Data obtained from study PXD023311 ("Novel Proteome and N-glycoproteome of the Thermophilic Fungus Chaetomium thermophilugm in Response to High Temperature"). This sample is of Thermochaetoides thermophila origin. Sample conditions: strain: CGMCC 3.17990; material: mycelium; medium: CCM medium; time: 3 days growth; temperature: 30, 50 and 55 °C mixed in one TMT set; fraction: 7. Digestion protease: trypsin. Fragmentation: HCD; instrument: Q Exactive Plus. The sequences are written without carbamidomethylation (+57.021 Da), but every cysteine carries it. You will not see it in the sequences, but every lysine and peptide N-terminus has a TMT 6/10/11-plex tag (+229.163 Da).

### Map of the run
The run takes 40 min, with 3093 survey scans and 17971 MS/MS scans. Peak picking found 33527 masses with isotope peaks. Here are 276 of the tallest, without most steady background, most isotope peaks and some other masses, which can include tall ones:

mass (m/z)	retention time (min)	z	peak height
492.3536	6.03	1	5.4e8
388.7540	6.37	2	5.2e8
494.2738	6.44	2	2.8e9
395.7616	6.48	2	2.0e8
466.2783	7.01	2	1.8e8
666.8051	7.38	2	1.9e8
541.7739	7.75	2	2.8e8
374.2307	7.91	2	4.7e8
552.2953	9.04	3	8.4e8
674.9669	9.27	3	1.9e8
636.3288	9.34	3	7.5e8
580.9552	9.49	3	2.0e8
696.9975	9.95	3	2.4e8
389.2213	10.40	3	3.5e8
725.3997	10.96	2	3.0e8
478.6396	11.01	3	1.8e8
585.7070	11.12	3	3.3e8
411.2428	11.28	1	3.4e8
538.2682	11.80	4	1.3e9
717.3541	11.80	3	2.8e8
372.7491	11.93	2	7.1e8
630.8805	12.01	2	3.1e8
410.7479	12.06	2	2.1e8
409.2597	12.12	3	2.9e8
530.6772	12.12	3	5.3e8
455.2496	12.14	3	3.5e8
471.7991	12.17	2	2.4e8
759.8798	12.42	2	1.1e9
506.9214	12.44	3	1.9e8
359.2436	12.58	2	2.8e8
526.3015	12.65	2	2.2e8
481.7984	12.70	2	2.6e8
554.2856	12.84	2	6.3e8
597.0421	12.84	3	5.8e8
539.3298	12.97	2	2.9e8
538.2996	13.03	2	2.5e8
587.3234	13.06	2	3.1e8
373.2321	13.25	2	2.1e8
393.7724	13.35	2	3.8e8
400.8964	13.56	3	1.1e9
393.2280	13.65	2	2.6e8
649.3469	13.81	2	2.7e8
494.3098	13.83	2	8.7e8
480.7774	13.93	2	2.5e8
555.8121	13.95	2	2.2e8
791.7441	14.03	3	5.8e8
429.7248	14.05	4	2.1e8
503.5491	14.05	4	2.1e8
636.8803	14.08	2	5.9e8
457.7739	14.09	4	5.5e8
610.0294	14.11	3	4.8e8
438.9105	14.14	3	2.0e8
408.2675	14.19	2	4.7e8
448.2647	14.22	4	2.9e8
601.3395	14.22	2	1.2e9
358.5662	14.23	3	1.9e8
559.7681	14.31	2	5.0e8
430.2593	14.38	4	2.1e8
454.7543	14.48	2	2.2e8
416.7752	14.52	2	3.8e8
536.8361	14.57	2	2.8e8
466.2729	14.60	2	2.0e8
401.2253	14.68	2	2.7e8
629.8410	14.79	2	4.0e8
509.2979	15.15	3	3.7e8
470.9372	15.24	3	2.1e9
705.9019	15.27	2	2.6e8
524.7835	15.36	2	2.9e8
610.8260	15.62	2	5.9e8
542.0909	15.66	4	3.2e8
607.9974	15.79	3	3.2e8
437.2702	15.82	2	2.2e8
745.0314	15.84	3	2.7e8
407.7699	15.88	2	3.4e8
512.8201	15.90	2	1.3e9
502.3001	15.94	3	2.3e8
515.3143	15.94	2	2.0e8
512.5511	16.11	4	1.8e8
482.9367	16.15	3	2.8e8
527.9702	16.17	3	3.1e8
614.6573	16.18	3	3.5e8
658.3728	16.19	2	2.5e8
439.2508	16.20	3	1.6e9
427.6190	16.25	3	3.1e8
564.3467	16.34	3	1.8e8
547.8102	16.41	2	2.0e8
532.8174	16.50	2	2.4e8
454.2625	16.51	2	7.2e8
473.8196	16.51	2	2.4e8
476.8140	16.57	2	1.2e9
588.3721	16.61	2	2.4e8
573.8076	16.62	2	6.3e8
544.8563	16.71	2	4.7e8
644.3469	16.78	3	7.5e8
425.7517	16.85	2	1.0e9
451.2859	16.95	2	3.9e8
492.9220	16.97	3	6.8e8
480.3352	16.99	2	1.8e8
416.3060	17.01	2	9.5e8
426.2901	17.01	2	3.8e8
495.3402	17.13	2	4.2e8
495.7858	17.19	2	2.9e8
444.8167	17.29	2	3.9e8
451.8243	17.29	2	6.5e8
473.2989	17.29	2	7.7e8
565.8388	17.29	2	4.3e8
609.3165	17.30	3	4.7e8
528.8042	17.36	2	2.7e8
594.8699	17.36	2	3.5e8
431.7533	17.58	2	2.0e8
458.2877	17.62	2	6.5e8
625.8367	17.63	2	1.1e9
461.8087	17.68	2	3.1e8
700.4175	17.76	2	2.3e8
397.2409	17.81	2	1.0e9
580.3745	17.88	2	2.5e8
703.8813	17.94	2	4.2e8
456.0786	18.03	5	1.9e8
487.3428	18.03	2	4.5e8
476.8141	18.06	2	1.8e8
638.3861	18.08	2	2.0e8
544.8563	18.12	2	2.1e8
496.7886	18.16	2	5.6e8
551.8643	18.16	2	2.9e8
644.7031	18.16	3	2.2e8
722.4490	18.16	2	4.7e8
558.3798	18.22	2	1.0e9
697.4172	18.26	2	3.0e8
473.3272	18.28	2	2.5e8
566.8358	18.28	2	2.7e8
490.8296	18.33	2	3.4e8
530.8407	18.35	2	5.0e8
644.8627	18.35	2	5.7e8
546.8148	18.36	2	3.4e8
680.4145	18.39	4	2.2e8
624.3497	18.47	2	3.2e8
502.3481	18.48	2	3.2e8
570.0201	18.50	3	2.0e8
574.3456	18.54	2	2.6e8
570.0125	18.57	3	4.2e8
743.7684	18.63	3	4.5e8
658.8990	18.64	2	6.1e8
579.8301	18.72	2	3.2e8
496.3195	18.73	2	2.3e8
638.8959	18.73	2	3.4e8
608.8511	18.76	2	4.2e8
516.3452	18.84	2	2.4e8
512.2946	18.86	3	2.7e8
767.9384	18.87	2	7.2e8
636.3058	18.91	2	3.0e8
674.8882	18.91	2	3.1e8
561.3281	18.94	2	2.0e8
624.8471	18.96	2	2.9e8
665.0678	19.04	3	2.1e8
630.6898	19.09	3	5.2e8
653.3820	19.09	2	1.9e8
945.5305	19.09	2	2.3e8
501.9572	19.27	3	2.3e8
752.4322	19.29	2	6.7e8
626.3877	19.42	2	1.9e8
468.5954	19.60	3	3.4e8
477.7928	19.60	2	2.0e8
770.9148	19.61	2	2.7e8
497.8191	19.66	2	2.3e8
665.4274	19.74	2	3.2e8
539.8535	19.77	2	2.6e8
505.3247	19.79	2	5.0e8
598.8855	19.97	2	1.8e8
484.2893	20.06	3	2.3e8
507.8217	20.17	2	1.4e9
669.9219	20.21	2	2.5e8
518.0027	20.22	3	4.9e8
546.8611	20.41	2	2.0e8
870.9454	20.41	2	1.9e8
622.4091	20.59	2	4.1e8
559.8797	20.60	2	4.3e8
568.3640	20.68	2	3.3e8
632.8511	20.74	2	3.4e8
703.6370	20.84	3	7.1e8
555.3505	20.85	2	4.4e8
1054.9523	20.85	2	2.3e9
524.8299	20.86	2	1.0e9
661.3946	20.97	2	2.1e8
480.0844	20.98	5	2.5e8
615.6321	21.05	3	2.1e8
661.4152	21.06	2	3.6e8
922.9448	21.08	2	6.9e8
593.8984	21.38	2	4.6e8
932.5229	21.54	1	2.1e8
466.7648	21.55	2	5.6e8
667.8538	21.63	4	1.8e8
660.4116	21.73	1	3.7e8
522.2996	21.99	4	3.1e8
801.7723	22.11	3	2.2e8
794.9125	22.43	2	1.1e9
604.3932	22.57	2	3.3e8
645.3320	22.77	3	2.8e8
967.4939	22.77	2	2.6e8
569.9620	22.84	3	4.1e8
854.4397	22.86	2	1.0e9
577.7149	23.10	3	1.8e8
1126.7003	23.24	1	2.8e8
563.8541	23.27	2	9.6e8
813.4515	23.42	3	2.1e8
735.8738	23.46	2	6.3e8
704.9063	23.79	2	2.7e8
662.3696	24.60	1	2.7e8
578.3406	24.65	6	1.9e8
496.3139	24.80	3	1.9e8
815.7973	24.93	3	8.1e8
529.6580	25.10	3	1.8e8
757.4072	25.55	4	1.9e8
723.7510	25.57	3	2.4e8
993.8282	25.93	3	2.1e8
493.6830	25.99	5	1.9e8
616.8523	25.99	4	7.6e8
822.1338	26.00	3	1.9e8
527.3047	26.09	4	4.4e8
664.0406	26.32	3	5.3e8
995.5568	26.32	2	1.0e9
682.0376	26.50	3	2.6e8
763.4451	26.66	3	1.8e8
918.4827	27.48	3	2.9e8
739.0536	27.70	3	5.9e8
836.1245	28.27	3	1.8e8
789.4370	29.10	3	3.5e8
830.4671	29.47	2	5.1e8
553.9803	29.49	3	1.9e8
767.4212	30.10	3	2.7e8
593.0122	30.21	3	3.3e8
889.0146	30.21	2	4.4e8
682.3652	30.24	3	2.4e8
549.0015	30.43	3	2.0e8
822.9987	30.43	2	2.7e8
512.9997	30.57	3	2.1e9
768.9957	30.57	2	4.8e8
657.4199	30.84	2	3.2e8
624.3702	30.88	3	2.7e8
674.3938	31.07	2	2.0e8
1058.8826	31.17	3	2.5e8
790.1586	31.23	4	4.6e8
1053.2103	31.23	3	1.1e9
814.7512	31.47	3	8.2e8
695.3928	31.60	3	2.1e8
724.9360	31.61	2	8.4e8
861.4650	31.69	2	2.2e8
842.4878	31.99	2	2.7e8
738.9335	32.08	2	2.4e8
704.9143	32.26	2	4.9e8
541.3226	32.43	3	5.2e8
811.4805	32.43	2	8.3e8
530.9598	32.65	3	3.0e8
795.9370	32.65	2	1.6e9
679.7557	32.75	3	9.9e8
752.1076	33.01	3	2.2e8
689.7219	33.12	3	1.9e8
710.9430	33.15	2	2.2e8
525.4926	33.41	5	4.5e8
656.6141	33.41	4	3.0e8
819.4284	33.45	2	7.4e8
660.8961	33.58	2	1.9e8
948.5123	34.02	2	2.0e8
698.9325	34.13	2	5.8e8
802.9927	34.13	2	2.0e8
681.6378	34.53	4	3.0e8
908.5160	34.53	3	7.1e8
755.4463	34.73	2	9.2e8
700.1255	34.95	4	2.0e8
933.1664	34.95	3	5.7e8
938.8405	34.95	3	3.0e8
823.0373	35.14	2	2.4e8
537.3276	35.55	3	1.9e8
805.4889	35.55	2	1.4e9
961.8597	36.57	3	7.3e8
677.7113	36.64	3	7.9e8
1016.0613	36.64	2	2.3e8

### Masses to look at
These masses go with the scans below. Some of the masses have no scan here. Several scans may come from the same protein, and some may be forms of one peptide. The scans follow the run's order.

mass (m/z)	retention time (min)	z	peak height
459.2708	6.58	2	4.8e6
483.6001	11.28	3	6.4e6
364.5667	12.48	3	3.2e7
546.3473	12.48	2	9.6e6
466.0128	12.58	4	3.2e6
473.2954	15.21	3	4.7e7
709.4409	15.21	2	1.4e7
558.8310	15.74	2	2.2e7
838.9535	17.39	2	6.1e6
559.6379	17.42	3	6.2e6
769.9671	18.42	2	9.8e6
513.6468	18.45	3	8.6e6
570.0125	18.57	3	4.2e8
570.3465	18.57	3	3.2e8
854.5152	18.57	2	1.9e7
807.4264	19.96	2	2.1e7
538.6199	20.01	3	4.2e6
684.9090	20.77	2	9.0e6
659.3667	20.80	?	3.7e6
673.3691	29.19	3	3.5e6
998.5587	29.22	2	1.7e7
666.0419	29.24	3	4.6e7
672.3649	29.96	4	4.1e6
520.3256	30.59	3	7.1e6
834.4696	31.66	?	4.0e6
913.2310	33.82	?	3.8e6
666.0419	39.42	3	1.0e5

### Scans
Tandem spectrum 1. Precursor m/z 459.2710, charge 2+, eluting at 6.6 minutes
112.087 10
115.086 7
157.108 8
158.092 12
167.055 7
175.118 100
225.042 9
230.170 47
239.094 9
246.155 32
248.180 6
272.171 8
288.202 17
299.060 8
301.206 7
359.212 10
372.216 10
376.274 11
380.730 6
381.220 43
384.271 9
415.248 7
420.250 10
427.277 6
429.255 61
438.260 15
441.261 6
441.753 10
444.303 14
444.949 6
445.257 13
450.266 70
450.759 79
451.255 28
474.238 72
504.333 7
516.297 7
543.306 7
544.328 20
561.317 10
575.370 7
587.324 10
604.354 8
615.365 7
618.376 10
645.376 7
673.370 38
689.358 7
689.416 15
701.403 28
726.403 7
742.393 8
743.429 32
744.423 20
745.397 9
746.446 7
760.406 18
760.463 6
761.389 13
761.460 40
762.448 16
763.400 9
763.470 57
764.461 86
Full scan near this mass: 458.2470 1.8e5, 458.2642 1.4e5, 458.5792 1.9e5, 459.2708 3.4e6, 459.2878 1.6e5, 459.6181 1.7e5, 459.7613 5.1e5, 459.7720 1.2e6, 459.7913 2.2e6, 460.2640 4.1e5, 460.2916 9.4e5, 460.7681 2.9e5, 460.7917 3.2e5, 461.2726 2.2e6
Best hit: SGAAVAGR
Est. probability: 98%
Could also be: none
Interpreted peaks:
y1	175.118
y6	544.328
b3	445.257
b4	516.297
b5	615.365
b7	743.429
y1-H2O	157.108
y1-NH3	158.092
prec-H2O^2	450.266
prec-NH3^2	450.759
imm(R-NH3)	112.087
cleaved tag	230.170

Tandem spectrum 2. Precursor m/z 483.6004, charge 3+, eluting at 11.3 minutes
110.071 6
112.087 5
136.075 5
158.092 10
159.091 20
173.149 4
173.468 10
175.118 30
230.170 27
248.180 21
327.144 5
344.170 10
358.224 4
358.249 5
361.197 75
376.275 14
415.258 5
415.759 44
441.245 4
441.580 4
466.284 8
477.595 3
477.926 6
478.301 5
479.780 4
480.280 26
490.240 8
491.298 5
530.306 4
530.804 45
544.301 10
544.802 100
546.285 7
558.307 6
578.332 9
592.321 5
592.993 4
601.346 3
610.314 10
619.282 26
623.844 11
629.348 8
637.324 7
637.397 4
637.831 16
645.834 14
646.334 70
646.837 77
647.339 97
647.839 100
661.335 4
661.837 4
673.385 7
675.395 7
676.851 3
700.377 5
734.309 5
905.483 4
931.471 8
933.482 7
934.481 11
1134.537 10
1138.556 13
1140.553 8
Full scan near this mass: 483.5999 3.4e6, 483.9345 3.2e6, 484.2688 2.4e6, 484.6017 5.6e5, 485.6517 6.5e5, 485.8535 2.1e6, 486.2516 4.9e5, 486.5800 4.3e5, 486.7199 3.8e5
Best hit: QKDEEWR
Est. probability: 99%
Could also be: none
Interpreted peaks:
y1	175.118
y2	361.197
y3	490.240
y4	619.282
y5	734.309
y6^2	546.285
b1	358.224
b2^2	358.249
b3^2	415.759
b4^2	480.280
b5^2	544.802
y1-NH3	158.092
y2-NH3	344.170
prec-H2O^3	477.595
prec-NH3^3	477.926
imm(R-NH3)	112.087
imm(W)	159.091
cleaved tag	230.170
Apparently also in the isolation window: VDNAATASDK (3+), giving y1 376.275, y2 491.298, b3 558.307, y3 578.332, b4 629.348, b5 700.377

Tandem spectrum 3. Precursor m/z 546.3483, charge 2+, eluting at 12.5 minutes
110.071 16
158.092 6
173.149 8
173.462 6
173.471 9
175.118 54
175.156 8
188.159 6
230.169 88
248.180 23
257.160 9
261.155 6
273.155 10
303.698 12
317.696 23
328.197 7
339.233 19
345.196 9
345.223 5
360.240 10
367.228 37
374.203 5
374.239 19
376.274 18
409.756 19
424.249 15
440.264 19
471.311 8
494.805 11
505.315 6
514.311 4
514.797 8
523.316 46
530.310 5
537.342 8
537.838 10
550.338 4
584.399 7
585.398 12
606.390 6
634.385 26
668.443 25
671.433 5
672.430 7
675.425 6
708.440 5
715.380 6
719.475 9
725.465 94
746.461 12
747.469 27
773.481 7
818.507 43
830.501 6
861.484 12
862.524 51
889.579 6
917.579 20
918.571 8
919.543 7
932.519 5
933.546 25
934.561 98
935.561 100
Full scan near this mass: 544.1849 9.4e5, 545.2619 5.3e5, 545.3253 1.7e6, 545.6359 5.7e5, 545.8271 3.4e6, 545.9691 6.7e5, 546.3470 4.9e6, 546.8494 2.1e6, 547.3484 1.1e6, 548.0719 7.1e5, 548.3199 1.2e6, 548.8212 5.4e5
Best hit: HGPLIAVR
Est. probability: 99%
Could also be: none
Interpreted peaks:
y1	175.118
y3	345.223
y6	668.443
y7	725.465
b1	367.228
b2	424.249
b4	634.385
b4^2	317.696
b5	747.469
b5^2	374.239
b6	818.507
b6^2	409.756
b7	917.579
y1-NH3	158.092
y2-NH3	257.160
y3-NH3	328.197
y7-NH3	708.440
a1	339.233
a4	606.390
a5	719.475
a7	889.579
prec-H2O^2	537.342
prec-NH3^2	537.838
imm(H)	110.071
cleaved tag	230.169

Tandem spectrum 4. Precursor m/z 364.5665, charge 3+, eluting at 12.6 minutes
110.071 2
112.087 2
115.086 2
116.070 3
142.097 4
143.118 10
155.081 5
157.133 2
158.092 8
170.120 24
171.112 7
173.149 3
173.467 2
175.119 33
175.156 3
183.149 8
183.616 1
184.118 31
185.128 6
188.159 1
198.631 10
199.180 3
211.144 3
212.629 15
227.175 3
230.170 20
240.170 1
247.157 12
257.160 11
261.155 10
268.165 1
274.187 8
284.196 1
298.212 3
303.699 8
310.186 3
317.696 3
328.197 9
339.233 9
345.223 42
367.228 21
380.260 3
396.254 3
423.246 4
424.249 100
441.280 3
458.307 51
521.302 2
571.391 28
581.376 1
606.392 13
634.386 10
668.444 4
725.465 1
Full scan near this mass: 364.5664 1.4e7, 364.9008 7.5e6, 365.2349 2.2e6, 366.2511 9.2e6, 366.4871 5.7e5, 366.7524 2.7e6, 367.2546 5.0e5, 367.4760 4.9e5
The same neutral mass as scan 3, in a different charge state and at about the same time. Shared peaks include scan 3's b1, b2, b4, b4^2, y1, y3, y6 and y7.
Best hit: HGPLIAVR
Est. probability: 99%
Could also be: none
Interpreted peaks:
y1	175.119
y2	274.187
y3	345.223
y4	458.307
y5	571.391
y6	668.444
y7	725.465
b1	367.228
b1^2	184.118
b2	424.249
b2^2	212.629
b3	521.302
b3^2	261.155
b4	634.386
b4^2	317.696
y1-NH3	158.092
y2-NH3	257.160
y3-NH3	328.197
y4-NH3	441.280
a1	339.233
a2	396.254
a4	606.392
internal-AV-CO	143.118
internal-GP	155.081
internal-IA-CO	157.133
internal-AV	171.112
internal-PL-CO	183.149
internal-IA	185.128
internal-LI-CO	199.180
internal-PL	211.144
internal-LI	227.175
internal-GPL	268.165
internal-IAV	284.196
internal-LIA	298.212
imm(H)	110.071
imm(R-NH3)	112.087
cleaved tag	230.170

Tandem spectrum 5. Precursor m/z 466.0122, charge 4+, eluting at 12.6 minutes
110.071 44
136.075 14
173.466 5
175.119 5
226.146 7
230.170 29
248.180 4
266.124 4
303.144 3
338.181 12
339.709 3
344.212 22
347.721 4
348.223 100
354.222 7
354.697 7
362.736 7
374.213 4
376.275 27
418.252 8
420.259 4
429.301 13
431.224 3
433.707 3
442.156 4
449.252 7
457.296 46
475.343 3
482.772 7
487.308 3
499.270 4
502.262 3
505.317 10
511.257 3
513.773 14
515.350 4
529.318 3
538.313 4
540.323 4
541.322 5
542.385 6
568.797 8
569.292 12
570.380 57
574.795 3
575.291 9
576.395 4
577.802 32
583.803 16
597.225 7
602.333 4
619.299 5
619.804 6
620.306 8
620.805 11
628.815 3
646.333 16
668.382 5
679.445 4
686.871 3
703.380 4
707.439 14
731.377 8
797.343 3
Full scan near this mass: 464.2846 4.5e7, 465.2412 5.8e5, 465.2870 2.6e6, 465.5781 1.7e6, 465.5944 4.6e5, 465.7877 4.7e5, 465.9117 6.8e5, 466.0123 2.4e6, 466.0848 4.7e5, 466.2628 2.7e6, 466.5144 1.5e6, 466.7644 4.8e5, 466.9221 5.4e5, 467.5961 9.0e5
Best hit: NLLHQESDYRK
Est. probability: 99%
Could also be: none
Interpreted peaks:
y1	376.275
y3^2	348.223
y5^2	449.252
y6^2	513.773
y7^2	577.802
y8^2	646.333
y8^3	431.224
b1	344.212
b2	457.296
b3	570.380
b4	707.439
b4^2	354.222
b5^2	418.252
b6^2	482.772
b8^2	583.803
y2-NH3	515.350
y3-NH3^2	339.709
y7-H2O^2	568.797
y7-NH3^2	569.292
b8-H2O^2	574.795
b8-NH3^2	575.291
a2	429.301
a3	542.385
a4	679.445
internal-HQ	266.124
imm(H)	110.071
imm(Y)	136.075
cleaved tag	230.170

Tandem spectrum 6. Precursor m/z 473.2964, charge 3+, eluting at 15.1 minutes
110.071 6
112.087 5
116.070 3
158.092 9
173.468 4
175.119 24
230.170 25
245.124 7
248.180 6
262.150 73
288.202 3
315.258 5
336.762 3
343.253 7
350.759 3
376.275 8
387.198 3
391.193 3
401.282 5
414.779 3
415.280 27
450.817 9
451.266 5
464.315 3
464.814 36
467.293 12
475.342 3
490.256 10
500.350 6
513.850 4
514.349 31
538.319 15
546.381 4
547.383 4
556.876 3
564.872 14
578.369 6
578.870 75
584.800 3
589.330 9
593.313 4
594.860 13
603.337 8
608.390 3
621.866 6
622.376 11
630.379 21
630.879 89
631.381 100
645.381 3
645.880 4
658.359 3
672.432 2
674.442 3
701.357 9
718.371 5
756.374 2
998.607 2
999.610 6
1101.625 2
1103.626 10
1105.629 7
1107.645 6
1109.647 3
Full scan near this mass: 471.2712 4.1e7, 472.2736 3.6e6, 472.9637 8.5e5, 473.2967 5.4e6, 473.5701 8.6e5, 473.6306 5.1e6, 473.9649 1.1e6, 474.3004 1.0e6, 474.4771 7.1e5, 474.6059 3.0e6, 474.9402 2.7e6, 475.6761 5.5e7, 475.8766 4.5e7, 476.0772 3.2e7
Best hit: IKEVVESR
Est. probability: 99%
Could also be: none
Interpreted peaks:
y1	175.119
y2	262.150
y3	391.193
y4	490.256
y5	589.330
y6	718.371
y7^2	538.319
b1	343.253
b2^2	350.759
b3^2	415.280
b4^2	464.814
b5^2	514.349
b6^2	578.870
y1-NH3	158.092
y2-NH3	245.124
a1	315.258
prec-H2O^3	467.293
imm(R-NH3)	112.087
cleaved tag	230.170

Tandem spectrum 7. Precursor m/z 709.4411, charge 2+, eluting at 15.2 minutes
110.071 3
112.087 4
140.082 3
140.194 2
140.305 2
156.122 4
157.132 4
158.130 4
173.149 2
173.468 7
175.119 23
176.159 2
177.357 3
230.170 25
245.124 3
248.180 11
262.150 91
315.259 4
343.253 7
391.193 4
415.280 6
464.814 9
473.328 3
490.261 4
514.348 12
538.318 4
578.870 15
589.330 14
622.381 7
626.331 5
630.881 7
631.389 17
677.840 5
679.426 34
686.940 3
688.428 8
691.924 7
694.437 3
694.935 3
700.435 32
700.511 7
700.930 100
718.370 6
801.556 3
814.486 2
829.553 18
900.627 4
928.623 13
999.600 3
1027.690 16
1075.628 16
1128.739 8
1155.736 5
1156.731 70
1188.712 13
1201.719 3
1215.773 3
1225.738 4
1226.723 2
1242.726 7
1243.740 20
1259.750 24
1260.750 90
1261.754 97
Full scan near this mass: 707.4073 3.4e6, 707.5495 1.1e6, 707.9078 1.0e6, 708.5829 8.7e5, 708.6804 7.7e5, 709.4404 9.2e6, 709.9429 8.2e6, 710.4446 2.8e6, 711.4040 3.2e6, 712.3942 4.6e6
The same neutral mass as scan 6, in a different charge state and at about the same time. The peaks in common include that scan's b6^2, y1, y2, y3, y4, y5, y6 and y7^2.
Best hit: IKEVVESR
Est. probability: 99%
Could also be: none
Interpreted peaks:
y1	175.119
y2	262.150
y3	391.193
y4	490.261
y5	589.330
y6	718.370
y7	1075.628
y7^2	538.318
b1	343.253
b2	700.511
b3	829.553
b4	928.623
b4^2	464.814
b5	1027.690
b5^2	514.348
b6	1156.731
b6^2	578.870
b7^2	622.381
y2-NH3	245.124
a1	315.259
a3	801.556
a4	900.627
a6	1128.739
prec-H2O^2	700.435
prec-NH3^2	700.930
imm(R-NH3)	112.087
cleaved tag	230.170

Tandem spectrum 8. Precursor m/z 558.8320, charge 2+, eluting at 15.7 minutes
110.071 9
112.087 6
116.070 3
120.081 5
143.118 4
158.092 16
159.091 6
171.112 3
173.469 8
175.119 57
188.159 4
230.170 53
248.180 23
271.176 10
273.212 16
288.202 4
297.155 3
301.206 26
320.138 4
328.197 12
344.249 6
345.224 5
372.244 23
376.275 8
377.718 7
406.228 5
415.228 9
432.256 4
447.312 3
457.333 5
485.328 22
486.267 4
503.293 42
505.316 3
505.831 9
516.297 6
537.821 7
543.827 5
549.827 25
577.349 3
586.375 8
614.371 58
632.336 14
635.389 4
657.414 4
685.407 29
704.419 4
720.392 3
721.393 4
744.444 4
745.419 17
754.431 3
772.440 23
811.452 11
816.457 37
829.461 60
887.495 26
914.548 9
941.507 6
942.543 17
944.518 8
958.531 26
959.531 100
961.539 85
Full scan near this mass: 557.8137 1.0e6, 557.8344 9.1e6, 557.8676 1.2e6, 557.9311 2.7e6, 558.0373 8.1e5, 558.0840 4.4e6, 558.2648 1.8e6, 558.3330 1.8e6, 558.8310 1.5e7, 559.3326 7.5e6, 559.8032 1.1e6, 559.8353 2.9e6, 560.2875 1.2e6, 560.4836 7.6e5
Best hit: AALEASGLR
Est. probability: 99%
Could also be: none
Interpreted peaks:
y1	175.119
y2	288.202
y3	345.224
y4	432.256
y5	503.293
y6	632.336
y7	745.419
y8	816.457
b1	301.206
b2	372.244
b3	485.328
b4	614.371
b5	685.407
b6	772.440
b7	829.461
b8	942.543
y1-NH3	158.092
y2-NH3	271.176
y3-NH3	328.197
y4-NH3	415.228
y5-NH3	486.267
b6-H2O	754.431
b7-H2O	811.452
a1	273.212
a2	344.249
a3	457.333
a4	586.375
a5	657.414
a6	744.444
a8	914.548
prec-H2O^2	549.827
internal-GL-CO	143.118
internal-GL	171.112
imm(R-NH3)	112.087
cleaved tag	230.170

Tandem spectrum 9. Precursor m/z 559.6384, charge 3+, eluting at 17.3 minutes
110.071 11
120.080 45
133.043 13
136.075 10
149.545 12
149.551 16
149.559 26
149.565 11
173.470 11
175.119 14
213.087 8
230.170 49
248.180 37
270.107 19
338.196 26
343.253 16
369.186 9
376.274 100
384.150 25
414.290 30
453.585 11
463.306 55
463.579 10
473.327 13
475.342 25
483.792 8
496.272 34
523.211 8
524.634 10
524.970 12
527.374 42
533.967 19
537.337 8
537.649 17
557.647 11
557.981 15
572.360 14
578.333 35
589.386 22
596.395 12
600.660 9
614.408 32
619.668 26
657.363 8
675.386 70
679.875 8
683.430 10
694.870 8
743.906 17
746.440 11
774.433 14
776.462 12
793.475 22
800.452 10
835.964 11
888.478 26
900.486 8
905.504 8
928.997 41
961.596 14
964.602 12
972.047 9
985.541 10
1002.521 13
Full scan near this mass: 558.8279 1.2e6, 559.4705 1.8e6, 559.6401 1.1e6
Best hit: LALSCNNPDSK
Est. probability: 99%
Could also be: none
Interpreted peaks:
y1	376.274
y2	463.306
y3	578.333
y4	675.386
y4^2	338.196
b1	343.253
b2	414.290
b3	527.374
b4	614.408
b5	774.433
b6	888.478
b7	1002.521
b4-H2O	596.395
a5	746.440
imm(C(cam))	133.043
cleaved tag	230.170

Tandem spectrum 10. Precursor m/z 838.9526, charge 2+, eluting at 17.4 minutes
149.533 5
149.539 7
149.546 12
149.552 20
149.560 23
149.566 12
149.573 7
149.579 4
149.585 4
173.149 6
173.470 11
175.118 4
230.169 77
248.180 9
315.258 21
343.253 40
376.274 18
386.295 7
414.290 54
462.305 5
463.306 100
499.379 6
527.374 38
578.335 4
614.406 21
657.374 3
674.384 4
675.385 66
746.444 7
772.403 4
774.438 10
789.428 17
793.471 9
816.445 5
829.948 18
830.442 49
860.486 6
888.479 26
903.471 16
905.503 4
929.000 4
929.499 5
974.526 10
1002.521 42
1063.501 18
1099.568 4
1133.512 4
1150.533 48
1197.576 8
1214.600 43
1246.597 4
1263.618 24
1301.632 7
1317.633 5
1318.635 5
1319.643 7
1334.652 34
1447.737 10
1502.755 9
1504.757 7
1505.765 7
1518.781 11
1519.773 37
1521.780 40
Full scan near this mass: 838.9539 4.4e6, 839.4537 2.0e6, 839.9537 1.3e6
The same neutral mass as scan 9, in a different charge state and at about the same time. Recurring here: scan 9's b4, b5, b6, b7, y1, y2, y3 and y4.
Best hit: LALSCNNPDSK
Est. probability: 99%
Could also be: none
Interpreted peaks:
y1	376.274
y2	463.306
y3	578.335
y4	675.385
y5	789.428
y6	903.471
y7	1063.501
y8	1150.533
y9	1263.618
y10	1334.652
b1	343.253
b2	414.290
b3	527.374
b4	614.406
b5	774.438
b6	888.479
b7	1002.521
b8	1099.568
b9	1214.600
b10	1301.632
y4-H2O	657.374
y5-NH3	772.403
y8-NH3	1133.512
y9-NH3	1246.597
y10-NH3	1317.633
b9-NH3	1197.576
a1	315.258
a2	386.295
a3	499.379
a5	746.444
a6	860.486
a7	974.526
prec-H2O^2	829.948
prec-NH3^2	830.442
cleaved tag	230.169
y10-NH3 M+1	1318.635
y10-NH3 M+2	1319.643

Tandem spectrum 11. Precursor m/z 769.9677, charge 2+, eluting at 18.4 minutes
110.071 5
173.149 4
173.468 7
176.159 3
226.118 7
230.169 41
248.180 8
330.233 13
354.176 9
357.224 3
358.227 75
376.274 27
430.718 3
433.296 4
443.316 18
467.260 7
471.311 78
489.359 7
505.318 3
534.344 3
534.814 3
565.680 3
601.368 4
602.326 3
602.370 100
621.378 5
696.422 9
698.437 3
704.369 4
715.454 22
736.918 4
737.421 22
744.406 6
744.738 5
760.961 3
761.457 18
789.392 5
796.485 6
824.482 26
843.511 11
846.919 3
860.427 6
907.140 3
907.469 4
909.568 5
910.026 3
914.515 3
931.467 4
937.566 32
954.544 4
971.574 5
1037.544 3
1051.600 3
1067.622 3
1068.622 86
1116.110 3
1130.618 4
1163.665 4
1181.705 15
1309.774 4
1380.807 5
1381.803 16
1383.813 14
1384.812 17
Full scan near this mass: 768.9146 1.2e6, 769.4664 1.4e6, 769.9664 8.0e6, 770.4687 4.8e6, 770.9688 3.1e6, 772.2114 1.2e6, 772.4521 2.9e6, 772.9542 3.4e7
Best hit: QLPQQLPEK
Est. probability: 99%
Could also be: none
Interpreted peaks:
y1	376.274
y2	505.318
y3	602.370
y4	715.454
y5	843.511
y6	971.574
y7	1068.622
y7^2	534.814
y8	1181.705
b1	358.227
b2	471.311
b4	696.422
b5	824.482
b6	937.566
b8	1163.665
y6-NH3	954.544
y7-NH3	1051.600
a1	330.233
a2	443.316
a5	796.485
a6	909.568
prec-H2O^2	760.961
prec-NH3^2	761.457
internal-PQ	226.118
internal-PQQ	354.176
internal-LPQQ	467.260
cleaved tag	230.169

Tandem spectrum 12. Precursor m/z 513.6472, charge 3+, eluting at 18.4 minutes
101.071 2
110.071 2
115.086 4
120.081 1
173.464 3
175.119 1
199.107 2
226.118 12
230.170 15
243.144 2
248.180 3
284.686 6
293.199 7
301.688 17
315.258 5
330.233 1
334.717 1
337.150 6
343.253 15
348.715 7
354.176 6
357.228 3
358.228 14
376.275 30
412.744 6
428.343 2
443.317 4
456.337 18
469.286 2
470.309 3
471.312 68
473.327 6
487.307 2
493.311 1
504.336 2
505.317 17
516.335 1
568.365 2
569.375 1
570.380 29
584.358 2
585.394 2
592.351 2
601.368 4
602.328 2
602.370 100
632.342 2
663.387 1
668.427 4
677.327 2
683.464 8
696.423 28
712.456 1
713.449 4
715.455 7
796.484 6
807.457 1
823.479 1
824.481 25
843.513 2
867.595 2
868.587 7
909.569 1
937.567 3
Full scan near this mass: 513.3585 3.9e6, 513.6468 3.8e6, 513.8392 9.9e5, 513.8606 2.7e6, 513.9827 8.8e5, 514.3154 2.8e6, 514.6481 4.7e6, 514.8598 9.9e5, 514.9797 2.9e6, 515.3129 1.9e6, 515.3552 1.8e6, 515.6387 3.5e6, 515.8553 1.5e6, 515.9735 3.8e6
Same neutral mass as scan 11, at another charge and at about the same time. The peaks in common include scan 11's b4, b5, b6, y1, y2, y3, y4 and y5.
Best hit: QLPQQLPEK
Est. probability: 99%
Could also be: none
Interpreted peaks:
y1	376.275
y2	505.317
y3	602.370
y3^2	301.688
y4	715.455
y5	843.513
b1	358.228
b2	471.312
b3	568.365
b4	696.423
b5	824.481
b6	937.567
y2-H2O	487.307
y3-H2O	584.358
b5-NH3	807.457
a1	330.233
a2	443.317
a4	668.427
a5	796.484
a6	909.569
internal-PQ	226.118
internal-PQQ	354.176
imm(Q)	101.071
cleaved tag	230.170

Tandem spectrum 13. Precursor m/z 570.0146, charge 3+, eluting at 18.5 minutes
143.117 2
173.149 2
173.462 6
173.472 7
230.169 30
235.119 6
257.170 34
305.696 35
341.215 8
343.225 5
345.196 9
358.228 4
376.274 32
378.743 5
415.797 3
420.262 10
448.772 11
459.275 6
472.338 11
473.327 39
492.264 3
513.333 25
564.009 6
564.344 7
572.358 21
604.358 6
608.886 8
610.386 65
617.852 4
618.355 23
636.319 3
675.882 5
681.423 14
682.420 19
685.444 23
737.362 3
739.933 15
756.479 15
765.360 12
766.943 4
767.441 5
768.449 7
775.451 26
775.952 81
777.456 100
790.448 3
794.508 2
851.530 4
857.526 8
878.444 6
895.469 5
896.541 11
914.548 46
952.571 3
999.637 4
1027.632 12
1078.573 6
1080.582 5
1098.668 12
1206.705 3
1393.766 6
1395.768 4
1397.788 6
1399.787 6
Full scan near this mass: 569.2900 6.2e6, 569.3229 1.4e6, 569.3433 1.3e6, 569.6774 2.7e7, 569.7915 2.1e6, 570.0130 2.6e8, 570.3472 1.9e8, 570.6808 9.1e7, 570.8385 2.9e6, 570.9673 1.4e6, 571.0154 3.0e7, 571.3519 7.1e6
Best hit: DFGSELKPK
Est. probability: 99%
Could also be: none
Interpreted peaks:
y1	376.274
y2	473.327
y3^2	415.797
y4^2	472.338
y7^2	608.886
y8^2	682.420
b1	345.196
b2	492.264
b4	636.319
b5	765.360
b6	878.444
b7^2	618.355
a5	737.362
prec-H2O^3	564.009
cleaved tag	230.169
prec-H2O^3 M+1	564.344
Apparently also in the isolation window: QTILATGIAPHK (3+), giving b2 459.275, y2 513.333, b3 572.358, y3 610.386, y4 681.423, b4 685.444, b5 756.479, y5 794.508, y6 851.530, b6 857.526, b7 914.548, y7 952.571, b8 1027.632, b9 1098.668

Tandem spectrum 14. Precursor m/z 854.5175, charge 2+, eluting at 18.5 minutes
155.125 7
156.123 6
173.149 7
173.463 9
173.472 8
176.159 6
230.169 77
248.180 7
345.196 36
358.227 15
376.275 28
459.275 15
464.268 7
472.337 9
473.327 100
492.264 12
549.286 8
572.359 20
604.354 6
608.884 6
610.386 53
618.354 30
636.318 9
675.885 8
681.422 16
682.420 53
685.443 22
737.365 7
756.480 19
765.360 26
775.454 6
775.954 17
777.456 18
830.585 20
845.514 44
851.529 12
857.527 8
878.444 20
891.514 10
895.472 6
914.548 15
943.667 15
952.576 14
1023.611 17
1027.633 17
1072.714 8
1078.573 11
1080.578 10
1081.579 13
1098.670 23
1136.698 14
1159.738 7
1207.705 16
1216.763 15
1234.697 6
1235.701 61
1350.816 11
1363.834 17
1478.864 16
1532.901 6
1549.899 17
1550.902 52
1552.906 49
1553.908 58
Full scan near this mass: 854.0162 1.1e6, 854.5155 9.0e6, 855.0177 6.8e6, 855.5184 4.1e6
Same neutral mass as scan 13, in a different charge state and at about the same time. Recurring here: scan 13's b5, b6, b7^2, y1, y2, y4^2, y7^2 and y8^2.
Best hit: DFGSELKPK
Est. probability: 99%
Could also be: none
Interpreted peaks:
y1	376.275
y2	473.327
y3	830.585
y4	943.667
y4^2	472.337
y5	1072.714
y6	1159.738
y7	1216.763
y7^2	608.884
y8	1363.834
y8^2	682.420
b1	345.196
b2	492.264
b3	549.286
b4	636.318
b5	765.360
b6	878.444
b7	1235.701
b7^2	618.354
a2	464.268
a5	737.365
a7	1207.705
prec-H2O^2	845.514
cleaved tag	230.169
Apparently also in the isolation window: QTILATGIAPHK (2+), giving b2 459.275, b3 572.359, y3 610.386, y4 681.422, b4 685.443, b5 756.480, y6 851.529, b6 857.527, b7 914.548, y7 952.576, y8 1023.611, b8 1027.633, b9 1098.670, y9 1136.698

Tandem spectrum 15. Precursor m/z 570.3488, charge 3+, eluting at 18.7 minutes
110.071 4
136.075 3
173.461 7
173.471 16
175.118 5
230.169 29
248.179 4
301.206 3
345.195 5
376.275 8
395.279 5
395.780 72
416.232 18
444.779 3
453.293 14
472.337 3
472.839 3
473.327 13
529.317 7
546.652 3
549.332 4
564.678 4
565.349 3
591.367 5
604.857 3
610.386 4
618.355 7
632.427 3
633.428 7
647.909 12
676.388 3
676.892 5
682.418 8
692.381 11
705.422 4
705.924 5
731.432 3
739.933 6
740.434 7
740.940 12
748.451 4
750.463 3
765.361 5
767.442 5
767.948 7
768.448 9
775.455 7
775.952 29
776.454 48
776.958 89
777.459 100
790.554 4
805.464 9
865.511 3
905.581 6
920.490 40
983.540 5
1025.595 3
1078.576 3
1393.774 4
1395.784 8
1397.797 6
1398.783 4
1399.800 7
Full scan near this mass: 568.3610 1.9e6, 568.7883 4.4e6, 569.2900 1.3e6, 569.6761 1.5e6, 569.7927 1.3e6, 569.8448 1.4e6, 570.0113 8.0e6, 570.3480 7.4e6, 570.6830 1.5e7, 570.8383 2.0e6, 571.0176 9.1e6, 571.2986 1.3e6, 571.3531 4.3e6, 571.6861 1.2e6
Best hit: DFGSELKPK at M+1
Est. probability: 35%
Could also be: none
Interpreted peaks:
y1	376.275
y2	473.327
y4^2	472.337
y8^2	682.418
b1	345.195
b5	765.361
b7^2	618.355
cleaved tag	230.169
y4^2 M+1	472.839

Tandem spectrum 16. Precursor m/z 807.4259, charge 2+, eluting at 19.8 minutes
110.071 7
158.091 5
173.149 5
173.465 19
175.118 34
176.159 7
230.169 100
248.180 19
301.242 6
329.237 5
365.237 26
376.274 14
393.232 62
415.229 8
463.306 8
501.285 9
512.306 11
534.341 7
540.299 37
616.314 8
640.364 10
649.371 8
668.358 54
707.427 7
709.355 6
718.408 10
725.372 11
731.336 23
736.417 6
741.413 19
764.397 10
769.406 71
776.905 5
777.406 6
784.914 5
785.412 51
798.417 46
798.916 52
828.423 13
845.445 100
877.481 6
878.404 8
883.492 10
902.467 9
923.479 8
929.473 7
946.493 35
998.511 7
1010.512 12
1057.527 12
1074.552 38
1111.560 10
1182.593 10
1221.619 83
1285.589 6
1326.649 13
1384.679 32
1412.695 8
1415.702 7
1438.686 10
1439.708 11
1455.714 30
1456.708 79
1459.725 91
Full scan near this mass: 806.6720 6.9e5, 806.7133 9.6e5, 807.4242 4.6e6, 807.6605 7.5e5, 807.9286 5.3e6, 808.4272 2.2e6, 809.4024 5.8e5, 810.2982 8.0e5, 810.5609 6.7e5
Best hit: YFQTPGSTASGLR
Est. probability: 99%
Could also be: none
Interpreted peaks:
y1	175.118
y9	845.445
y10	946.493
y11	1074.552
y12	1221.619
b1	393.232
b2	540.299
b3	668.358
b4	769.406
b6	923.479
b7	1010.512
b8	1111.560
b9	1182.593
b11	1326.649
y1-NH3	158.091
y4-NH3	415.229
y9-NH3	828.423
y10-NH3	929.473
y11-NH3	1057.527
a1	365.237
a2	512.306
a3	640.364
a4	741.413
prec-H2O^2	798.417
prec-NH3^2	798.916
cleaved tag	230.169

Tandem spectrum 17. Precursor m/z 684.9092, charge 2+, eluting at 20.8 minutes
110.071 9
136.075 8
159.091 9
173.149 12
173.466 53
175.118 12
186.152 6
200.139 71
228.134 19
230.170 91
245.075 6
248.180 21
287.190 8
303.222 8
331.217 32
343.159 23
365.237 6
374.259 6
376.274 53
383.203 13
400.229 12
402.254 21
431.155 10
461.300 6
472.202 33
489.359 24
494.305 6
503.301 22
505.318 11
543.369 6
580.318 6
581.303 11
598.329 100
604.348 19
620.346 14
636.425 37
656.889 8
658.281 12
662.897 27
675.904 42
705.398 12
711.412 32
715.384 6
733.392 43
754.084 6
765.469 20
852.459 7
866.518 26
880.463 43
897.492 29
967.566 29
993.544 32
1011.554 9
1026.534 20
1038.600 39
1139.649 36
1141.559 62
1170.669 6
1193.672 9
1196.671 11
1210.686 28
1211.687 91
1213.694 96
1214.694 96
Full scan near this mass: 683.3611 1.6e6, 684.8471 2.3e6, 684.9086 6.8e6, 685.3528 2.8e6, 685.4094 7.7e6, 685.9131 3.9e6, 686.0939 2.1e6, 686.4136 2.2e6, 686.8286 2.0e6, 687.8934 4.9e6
Best hit: TATTEFLK
Est. probability: 99%
Could also be: none
Interpreted peaks:
y1	376.274
y2	489.359
y3	636.425
y4	765.469
y5	866.518
y6	967.566
y7	1038.600
b1	331.217
b2	402.254
b3	503.301
b4	604.348
b5	733.392
b6	880.463
b7	993.544
b5-H2O	715.384
a1	303.222
a2	374.259
a5	705.398
a6	852.459
prec-H2O^2	675.904
cleaved tag	230.170

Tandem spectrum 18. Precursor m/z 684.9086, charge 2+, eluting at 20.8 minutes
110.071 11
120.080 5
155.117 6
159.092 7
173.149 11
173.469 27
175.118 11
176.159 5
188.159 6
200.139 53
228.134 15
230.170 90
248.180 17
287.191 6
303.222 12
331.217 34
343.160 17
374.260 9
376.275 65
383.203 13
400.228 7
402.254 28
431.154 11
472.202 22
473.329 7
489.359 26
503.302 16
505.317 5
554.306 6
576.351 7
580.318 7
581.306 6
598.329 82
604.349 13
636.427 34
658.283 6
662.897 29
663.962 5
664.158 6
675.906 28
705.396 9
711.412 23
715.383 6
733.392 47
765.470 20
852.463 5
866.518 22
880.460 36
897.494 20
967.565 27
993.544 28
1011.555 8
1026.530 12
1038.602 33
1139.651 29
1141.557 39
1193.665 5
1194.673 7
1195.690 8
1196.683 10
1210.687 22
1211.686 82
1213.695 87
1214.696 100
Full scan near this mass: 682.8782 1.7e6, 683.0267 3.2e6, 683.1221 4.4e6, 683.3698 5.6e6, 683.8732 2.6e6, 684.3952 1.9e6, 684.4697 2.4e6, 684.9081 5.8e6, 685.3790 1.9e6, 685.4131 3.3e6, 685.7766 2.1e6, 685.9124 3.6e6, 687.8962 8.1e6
Same precursor as scan 17 and at about the same time. Shared peaks include that scan's b7, y1, y2, y3, y4, y5, y6 and y7.
Best hit: TATTEFLK
Est. probability: 99%
Could also be: none
Interpreted peaks:
y1	376.275
y2	489.359
y3	636.427
y4	765.470
y5	866.518
y6	967.565
y7	1038.602
b1	331.217
b2	402.254
b3	503.302
b4	604.349
b5	733.392
b6	880.460
b7	993.544
b5-H2O	715.383
a1	303.222
a2	374.260
a4	576.351
a5	705.396
a6	852.463
prec-H2O^2	675.906
imm(F)	120.080
cleaved tag	230.170

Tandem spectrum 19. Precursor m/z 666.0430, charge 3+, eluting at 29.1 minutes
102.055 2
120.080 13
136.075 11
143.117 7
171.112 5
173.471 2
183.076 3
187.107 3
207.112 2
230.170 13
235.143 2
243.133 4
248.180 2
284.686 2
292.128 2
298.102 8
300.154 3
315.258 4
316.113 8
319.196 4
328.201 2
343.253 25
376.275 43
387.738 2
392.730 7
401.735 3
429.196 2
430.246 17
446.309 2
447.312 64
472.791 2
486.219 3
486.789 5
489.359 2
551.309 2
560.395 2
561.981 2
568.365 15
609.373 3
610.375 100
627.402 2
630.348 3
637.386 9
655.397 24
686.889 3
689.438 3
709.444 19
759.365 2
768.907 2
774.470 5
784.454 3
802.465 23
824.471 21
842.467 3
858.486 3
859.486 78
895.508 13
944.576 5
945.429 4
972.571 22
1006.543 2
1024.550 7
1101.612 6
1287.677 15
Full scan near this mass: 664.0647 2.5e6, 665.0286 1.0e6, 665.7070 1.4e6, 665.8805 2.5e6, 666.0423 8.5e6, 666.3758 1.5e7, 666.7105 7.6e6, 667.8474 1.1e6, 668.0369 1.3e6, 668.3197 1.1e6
Best hit: IPQSFGIEADVYAK
Est. probability: 99%
Could also be: none
Interpreted peaks:
y1	376.275
y2	447.312
y3	610.375
y4	709.444
y5	824.471
y6	895.508
y7	1024.550
b1	343.253
b3	568.365
b4	655.397
b5	802.465
b6	859.486
b7	972.571
b8	1101.612
b10	1287.677
y7-H2O	1006.543
b4-H2O	637.386
b5-H2O	784.454
b6-NH3	842.467
a1	315.258
a4	627.402
a5	774.470
a7	944.576
internal-GI-CO	143.117
internal-GI	171.112
internal-IE	243.133
internal-SFG	292.128
internal-EAD-H2O	298.102
internal-GIE	300.154
internal-EAD	316.113
internal-IEAD	429.196
imm(E)	102.055
imm(F)	120.080
imm(Y)	136.075
cleaved tag	230.170

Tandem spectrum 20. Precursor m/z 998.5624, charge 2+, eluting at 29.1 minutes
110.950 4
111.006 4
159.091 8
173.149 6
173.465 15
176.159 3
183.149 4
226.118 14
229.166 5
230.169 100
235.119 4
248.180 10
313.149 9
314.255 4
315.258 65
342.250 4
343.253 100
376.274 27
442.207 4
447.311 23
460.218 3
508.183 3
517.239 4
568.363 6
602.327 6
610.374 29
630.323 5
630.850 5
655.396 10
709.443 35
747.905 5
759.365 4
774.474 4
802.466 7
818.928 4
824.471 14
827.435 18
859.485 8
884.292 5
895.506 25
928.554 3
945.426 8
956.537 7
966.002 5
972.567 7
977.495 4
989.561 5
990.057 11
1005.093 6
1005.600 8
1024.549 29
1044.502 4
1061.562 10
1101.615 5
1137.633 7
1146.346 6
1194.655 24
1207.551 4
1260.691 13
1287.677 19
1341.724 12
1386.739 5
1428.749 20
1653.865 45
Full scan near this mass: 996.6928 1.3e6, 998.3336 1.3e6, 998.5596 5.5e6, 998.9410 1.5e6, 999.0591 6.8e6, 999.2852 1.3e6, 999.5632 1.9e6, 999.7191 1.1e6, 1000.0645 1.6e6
Same neutral mass as scan 19, at another charge and at about the same time. Shared peaks include that scan's b10, y1, y2, y3, y4, y5, y6 and y7.
Best hit: IPQSFGIEADVYAK
Est. probability: 99%
Could also be: none
Interpreted peaks:
y1	376.274
y2	447.311
y3	610.374
y4	709.443
y5	824.471
y6	895.506
y7	1024.549
y8	1137.633
y9	1194.655
y10	1341.724
y11	1428.749
y13	1653.865
y13^2	827.435
b1	343.253
b3	568.363
b4	655.396
b5	802.466
b6	859.485
b7	972.567
b8	1101.615
b10	1287.677
b11	1386.739
y13-NH3^2	818.928
a1	315.258
a5	774.474
prec-H2O^2	989.561
internal-PQ	226.118
internal-PQS	313.149
internal-PQSF	460.218
internal-PQSFG	517.239
internal-PQSFGI	630.323
cleaved tag	230.169
prec-H2O^2 M+1	990.057

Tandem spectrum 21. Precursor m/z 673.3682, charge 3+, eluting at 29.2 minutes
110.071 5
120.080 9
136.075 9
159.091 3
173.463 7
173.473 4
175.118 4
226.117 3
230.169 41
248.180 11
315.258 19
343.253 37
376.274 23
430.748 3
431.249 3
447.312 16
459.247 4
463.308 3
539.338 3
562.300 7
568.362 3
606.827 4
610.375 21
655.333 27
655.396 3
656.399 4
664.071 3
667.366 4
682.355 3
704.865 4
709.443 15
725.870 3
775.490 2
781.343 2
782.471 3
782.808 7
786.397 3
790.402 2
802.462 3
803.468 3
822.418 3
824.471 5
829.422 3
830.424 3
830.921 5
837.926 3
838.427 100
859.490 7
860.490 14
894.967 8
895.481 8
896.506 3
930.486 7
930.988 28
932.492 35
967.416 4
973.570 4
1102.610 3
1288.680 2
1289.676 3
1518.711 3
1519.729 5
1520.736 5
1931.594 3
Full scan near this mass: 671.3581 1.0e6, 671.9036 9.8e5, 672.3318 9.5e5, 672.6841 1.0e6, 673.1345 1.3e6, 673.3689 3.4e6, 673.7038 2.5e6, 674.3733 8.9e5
Compared with scan 20, this peptide measures about 21.97 Da heavier. Recurring here: that scan's b3, b4, b5, b6, y1, y2, y3 and y4. Shifted by that mass, divided by the ion's charge: scan 20's y13^2 to 838.427.
Best hit: IPQSFGIEADVYAK and a sodium ion in place of a proton (+21.982 Da), position not fixed by the fragments
Est. probability: 90%
Could also be: none
Interpreted peaks:
y1	376.274
y2	447.312
y3	610.375
y4	709.443
y6^2	459.247
y10^2	682.355
y11^2	725.870
y13^2	838.427
b1	343.253
b3	568.362
b4	655.396
b5	802.462
b6	859.490
y5-NH3	829.422
a1	315.258
prec-H2O^3	667.366
internal-PQ	226.117
imm(F)	120.080
imm(Y)	136.075
cleaved tag	230.169

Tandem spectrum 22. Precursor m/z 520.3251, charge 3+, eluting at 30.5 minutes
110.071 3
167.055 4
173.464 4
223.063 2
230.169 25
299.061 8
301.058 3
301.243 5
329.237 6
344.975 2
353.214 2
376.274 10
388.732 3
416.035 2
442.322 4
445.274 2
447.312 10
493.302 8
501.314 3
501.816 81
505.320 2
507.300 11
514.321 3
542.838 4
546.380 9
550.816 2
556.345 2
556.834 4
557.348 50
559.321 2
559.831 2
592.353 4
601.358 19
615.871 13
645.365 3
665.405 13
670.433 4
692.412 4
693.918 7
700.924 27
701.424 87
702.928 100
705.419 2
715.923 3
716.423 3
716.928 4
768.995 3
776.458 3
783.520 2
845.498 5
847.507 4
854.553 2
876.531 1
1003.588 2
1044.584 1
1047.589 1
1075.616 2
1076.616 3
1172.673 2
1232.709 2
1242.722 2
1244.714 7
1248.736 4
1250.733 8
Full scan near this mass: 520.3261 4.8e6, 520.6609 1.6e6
Best hit: unknown

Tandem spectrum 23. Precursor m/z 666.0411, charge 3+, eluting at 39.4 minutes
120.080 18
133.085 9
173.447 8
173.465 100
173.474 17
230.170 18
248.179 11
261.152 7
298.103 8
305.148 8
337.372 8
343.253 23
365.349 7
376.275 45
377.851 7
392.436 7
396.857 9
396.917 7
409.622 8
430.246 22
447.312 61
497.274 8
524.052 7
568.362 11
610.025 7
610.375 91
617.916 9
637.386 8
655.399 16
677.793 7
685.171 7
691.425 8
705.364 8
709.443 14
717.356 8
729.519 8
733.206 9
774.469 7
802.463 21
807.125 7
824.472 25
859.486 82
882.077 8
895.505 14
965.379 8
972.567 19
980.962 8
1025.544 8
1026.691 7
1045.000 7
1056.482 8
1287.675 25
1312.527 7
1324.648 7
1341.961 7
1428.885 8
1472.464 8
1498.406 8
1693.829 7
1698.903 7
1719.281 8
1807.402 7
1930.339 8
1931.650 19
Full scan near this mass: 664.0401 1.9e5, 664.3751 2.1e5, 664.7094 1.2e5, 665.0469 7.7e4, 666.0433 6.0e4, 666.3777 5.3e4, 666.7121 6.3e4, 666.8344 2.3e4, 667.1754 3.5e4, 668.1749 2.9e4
The same precursor as scan 19, but 10 min later. The peaks in common include that scan's b7, b10, y1, y2, y3, y4, y5 and y6.
Best hit: IPQSFGIEADVYAK
Est. probability: 99%
Could also be: none
Interpreted peaks:
y1	376.275
y2	447.312
y3	610.375
y4	709.443
y5	824.472
y6	895.505
b1	343.253
b3	568.362
b4	655.399
b5	802.463
b6	859.486
b7	972.567
b10	1287.675
b4-H2O	637.386
a5	774.469
imm(F)	120.080
cleaved tag	230.170

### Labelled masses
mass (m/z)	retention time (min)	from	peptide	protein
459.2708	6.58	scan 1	SGAAVAGR	Actin cytoskeleton-regulatory complex protein PAN1 (G0S4R3)
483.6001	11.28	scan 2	QKDEEWR	Putative paired amphipathic helix protein (G0SBV5)
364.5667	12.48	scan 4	HGPLIAVR	FAD-dependent oxidoreductase 2 FAD-binding domain-containing protein (G0S3E1)
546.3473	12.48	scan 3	HGPLIAVR	FAD-dependent oxidoreductase 2 FAD-binding domain-containing protein (G0S3E1)
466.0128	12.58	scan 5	NLLHQESDYRK	Actin cytoskeleton-regulatory complex protein PAN1 (G0S4R3)
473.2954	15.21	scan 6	IKEVVESR	FAD-dependent oxidoreductase 2 FAD-binding domain-containing protein (G0S3E1)
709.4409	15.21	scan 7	IKEVVESR	FAD-dependent oxidoreductase 2 FAD-binding domain-containing protein (G0S3E1)
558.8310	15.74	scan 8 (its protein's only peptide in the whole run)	AALEASGLR	Sensitive to high expression protein 9, mitochondrial (G0S7P7) (rests on one peptide)
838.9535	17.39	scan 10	LALSCNNPDSK	Putative paired amphipathic helix protein (G0SBV5)
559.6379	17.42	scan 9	LALSCNNPDSK	Putative paired amphipathic helix protein (G0SBV5)
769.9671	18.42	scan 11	QLPQQLPEK	Actin cytoskeleton-regulatory complex protein PAN1 (G0S4R3)
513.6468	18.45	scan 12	QLPQQLPEK	Actin cytoskeleton-regulatory complex protein PAN1 (G0S4R3)
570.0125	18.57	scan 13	DFGSELKPK	Cystathionine beta-synthase (G0S402)
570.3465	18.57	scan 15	DFGSELKPK at M+1 (only a guess)	Cystathionine beta-synthase (G0S402), if the peptide is right
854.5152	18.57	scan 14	DFGSELKPK	Cystathionine beta-synthase (G0S402)
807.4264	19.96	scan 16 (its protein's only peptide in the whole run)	YFQTPGSTASGLR	Protein YOP1 (G0S7J1) (rests on one peptide)
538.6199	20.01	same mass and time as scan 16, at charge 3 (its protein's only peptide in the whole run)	YFQTPGSTASGLR	Protein YOP1 (G0S7J1) (rests on one peptide)
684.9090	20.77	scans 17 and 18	TATTEFLK	Putative paired amphipathic helix protein (G0SBV5)
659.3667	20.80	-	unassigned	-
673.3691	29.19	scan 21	IPQSFGIEADVYAK with a sodium ion in place of a proton (+21.982 Da); the site is not settled	Cystathionine beta-synthase (G0S402)
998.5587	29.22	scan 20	IPQSFGIEADVYAK	Cystathionine beta-synthase (G0S402)
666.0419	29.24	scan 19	IPQSFGIEADVYAK	Cystathionine beta-synthase (G0S402)
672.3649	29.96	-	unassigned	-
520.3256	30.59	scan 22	unassigned	-
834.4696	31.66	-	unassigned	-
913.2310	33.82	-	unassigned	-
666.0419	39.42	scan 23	IPQSFGIEADVYAK	Cystathionine beta-synthase (G0S402)

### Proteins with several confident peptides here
- Scans 1, 5, 11 and 12: 3 peptides of Actin cytoskeleton-regulatory complex protein PAN1 (CTHT_0023240, G0S4R3, Chaetomium thermophilum). These scans cover residues 250-258, 535-545 and 1456-1463 of its 1466 residues.
- Scans 2, 9, 10, 17 and 18: 3 peptides of Putative paired amphipathic helix protein (CTHT_0054930, G0SBV5, Chaetomium thermophilum). These scans cover residues 881-888, 1102-1108 and 1479-1489 of its 1974 residues.
- Scans 3, 4, 6 and 7: 2 peptides of FAD-dependent oxidoreductase 2 FAD-binding domain-containing protein (CTHT_0020680, G0S3E1, Chaetomium thermophilum). These scans cover residues 434-441 and 484-491 of its 570 residues.
- Scans 13, 14, 19, 20, 21 and 23: 2 peptides of Cystathionine beta-synthase (CTHT_0022050, G0S402, Chaetomium thermophilum). These scans cover residues 40-53 and 458-466 of its 532 residues. Scan 15 may belong here too.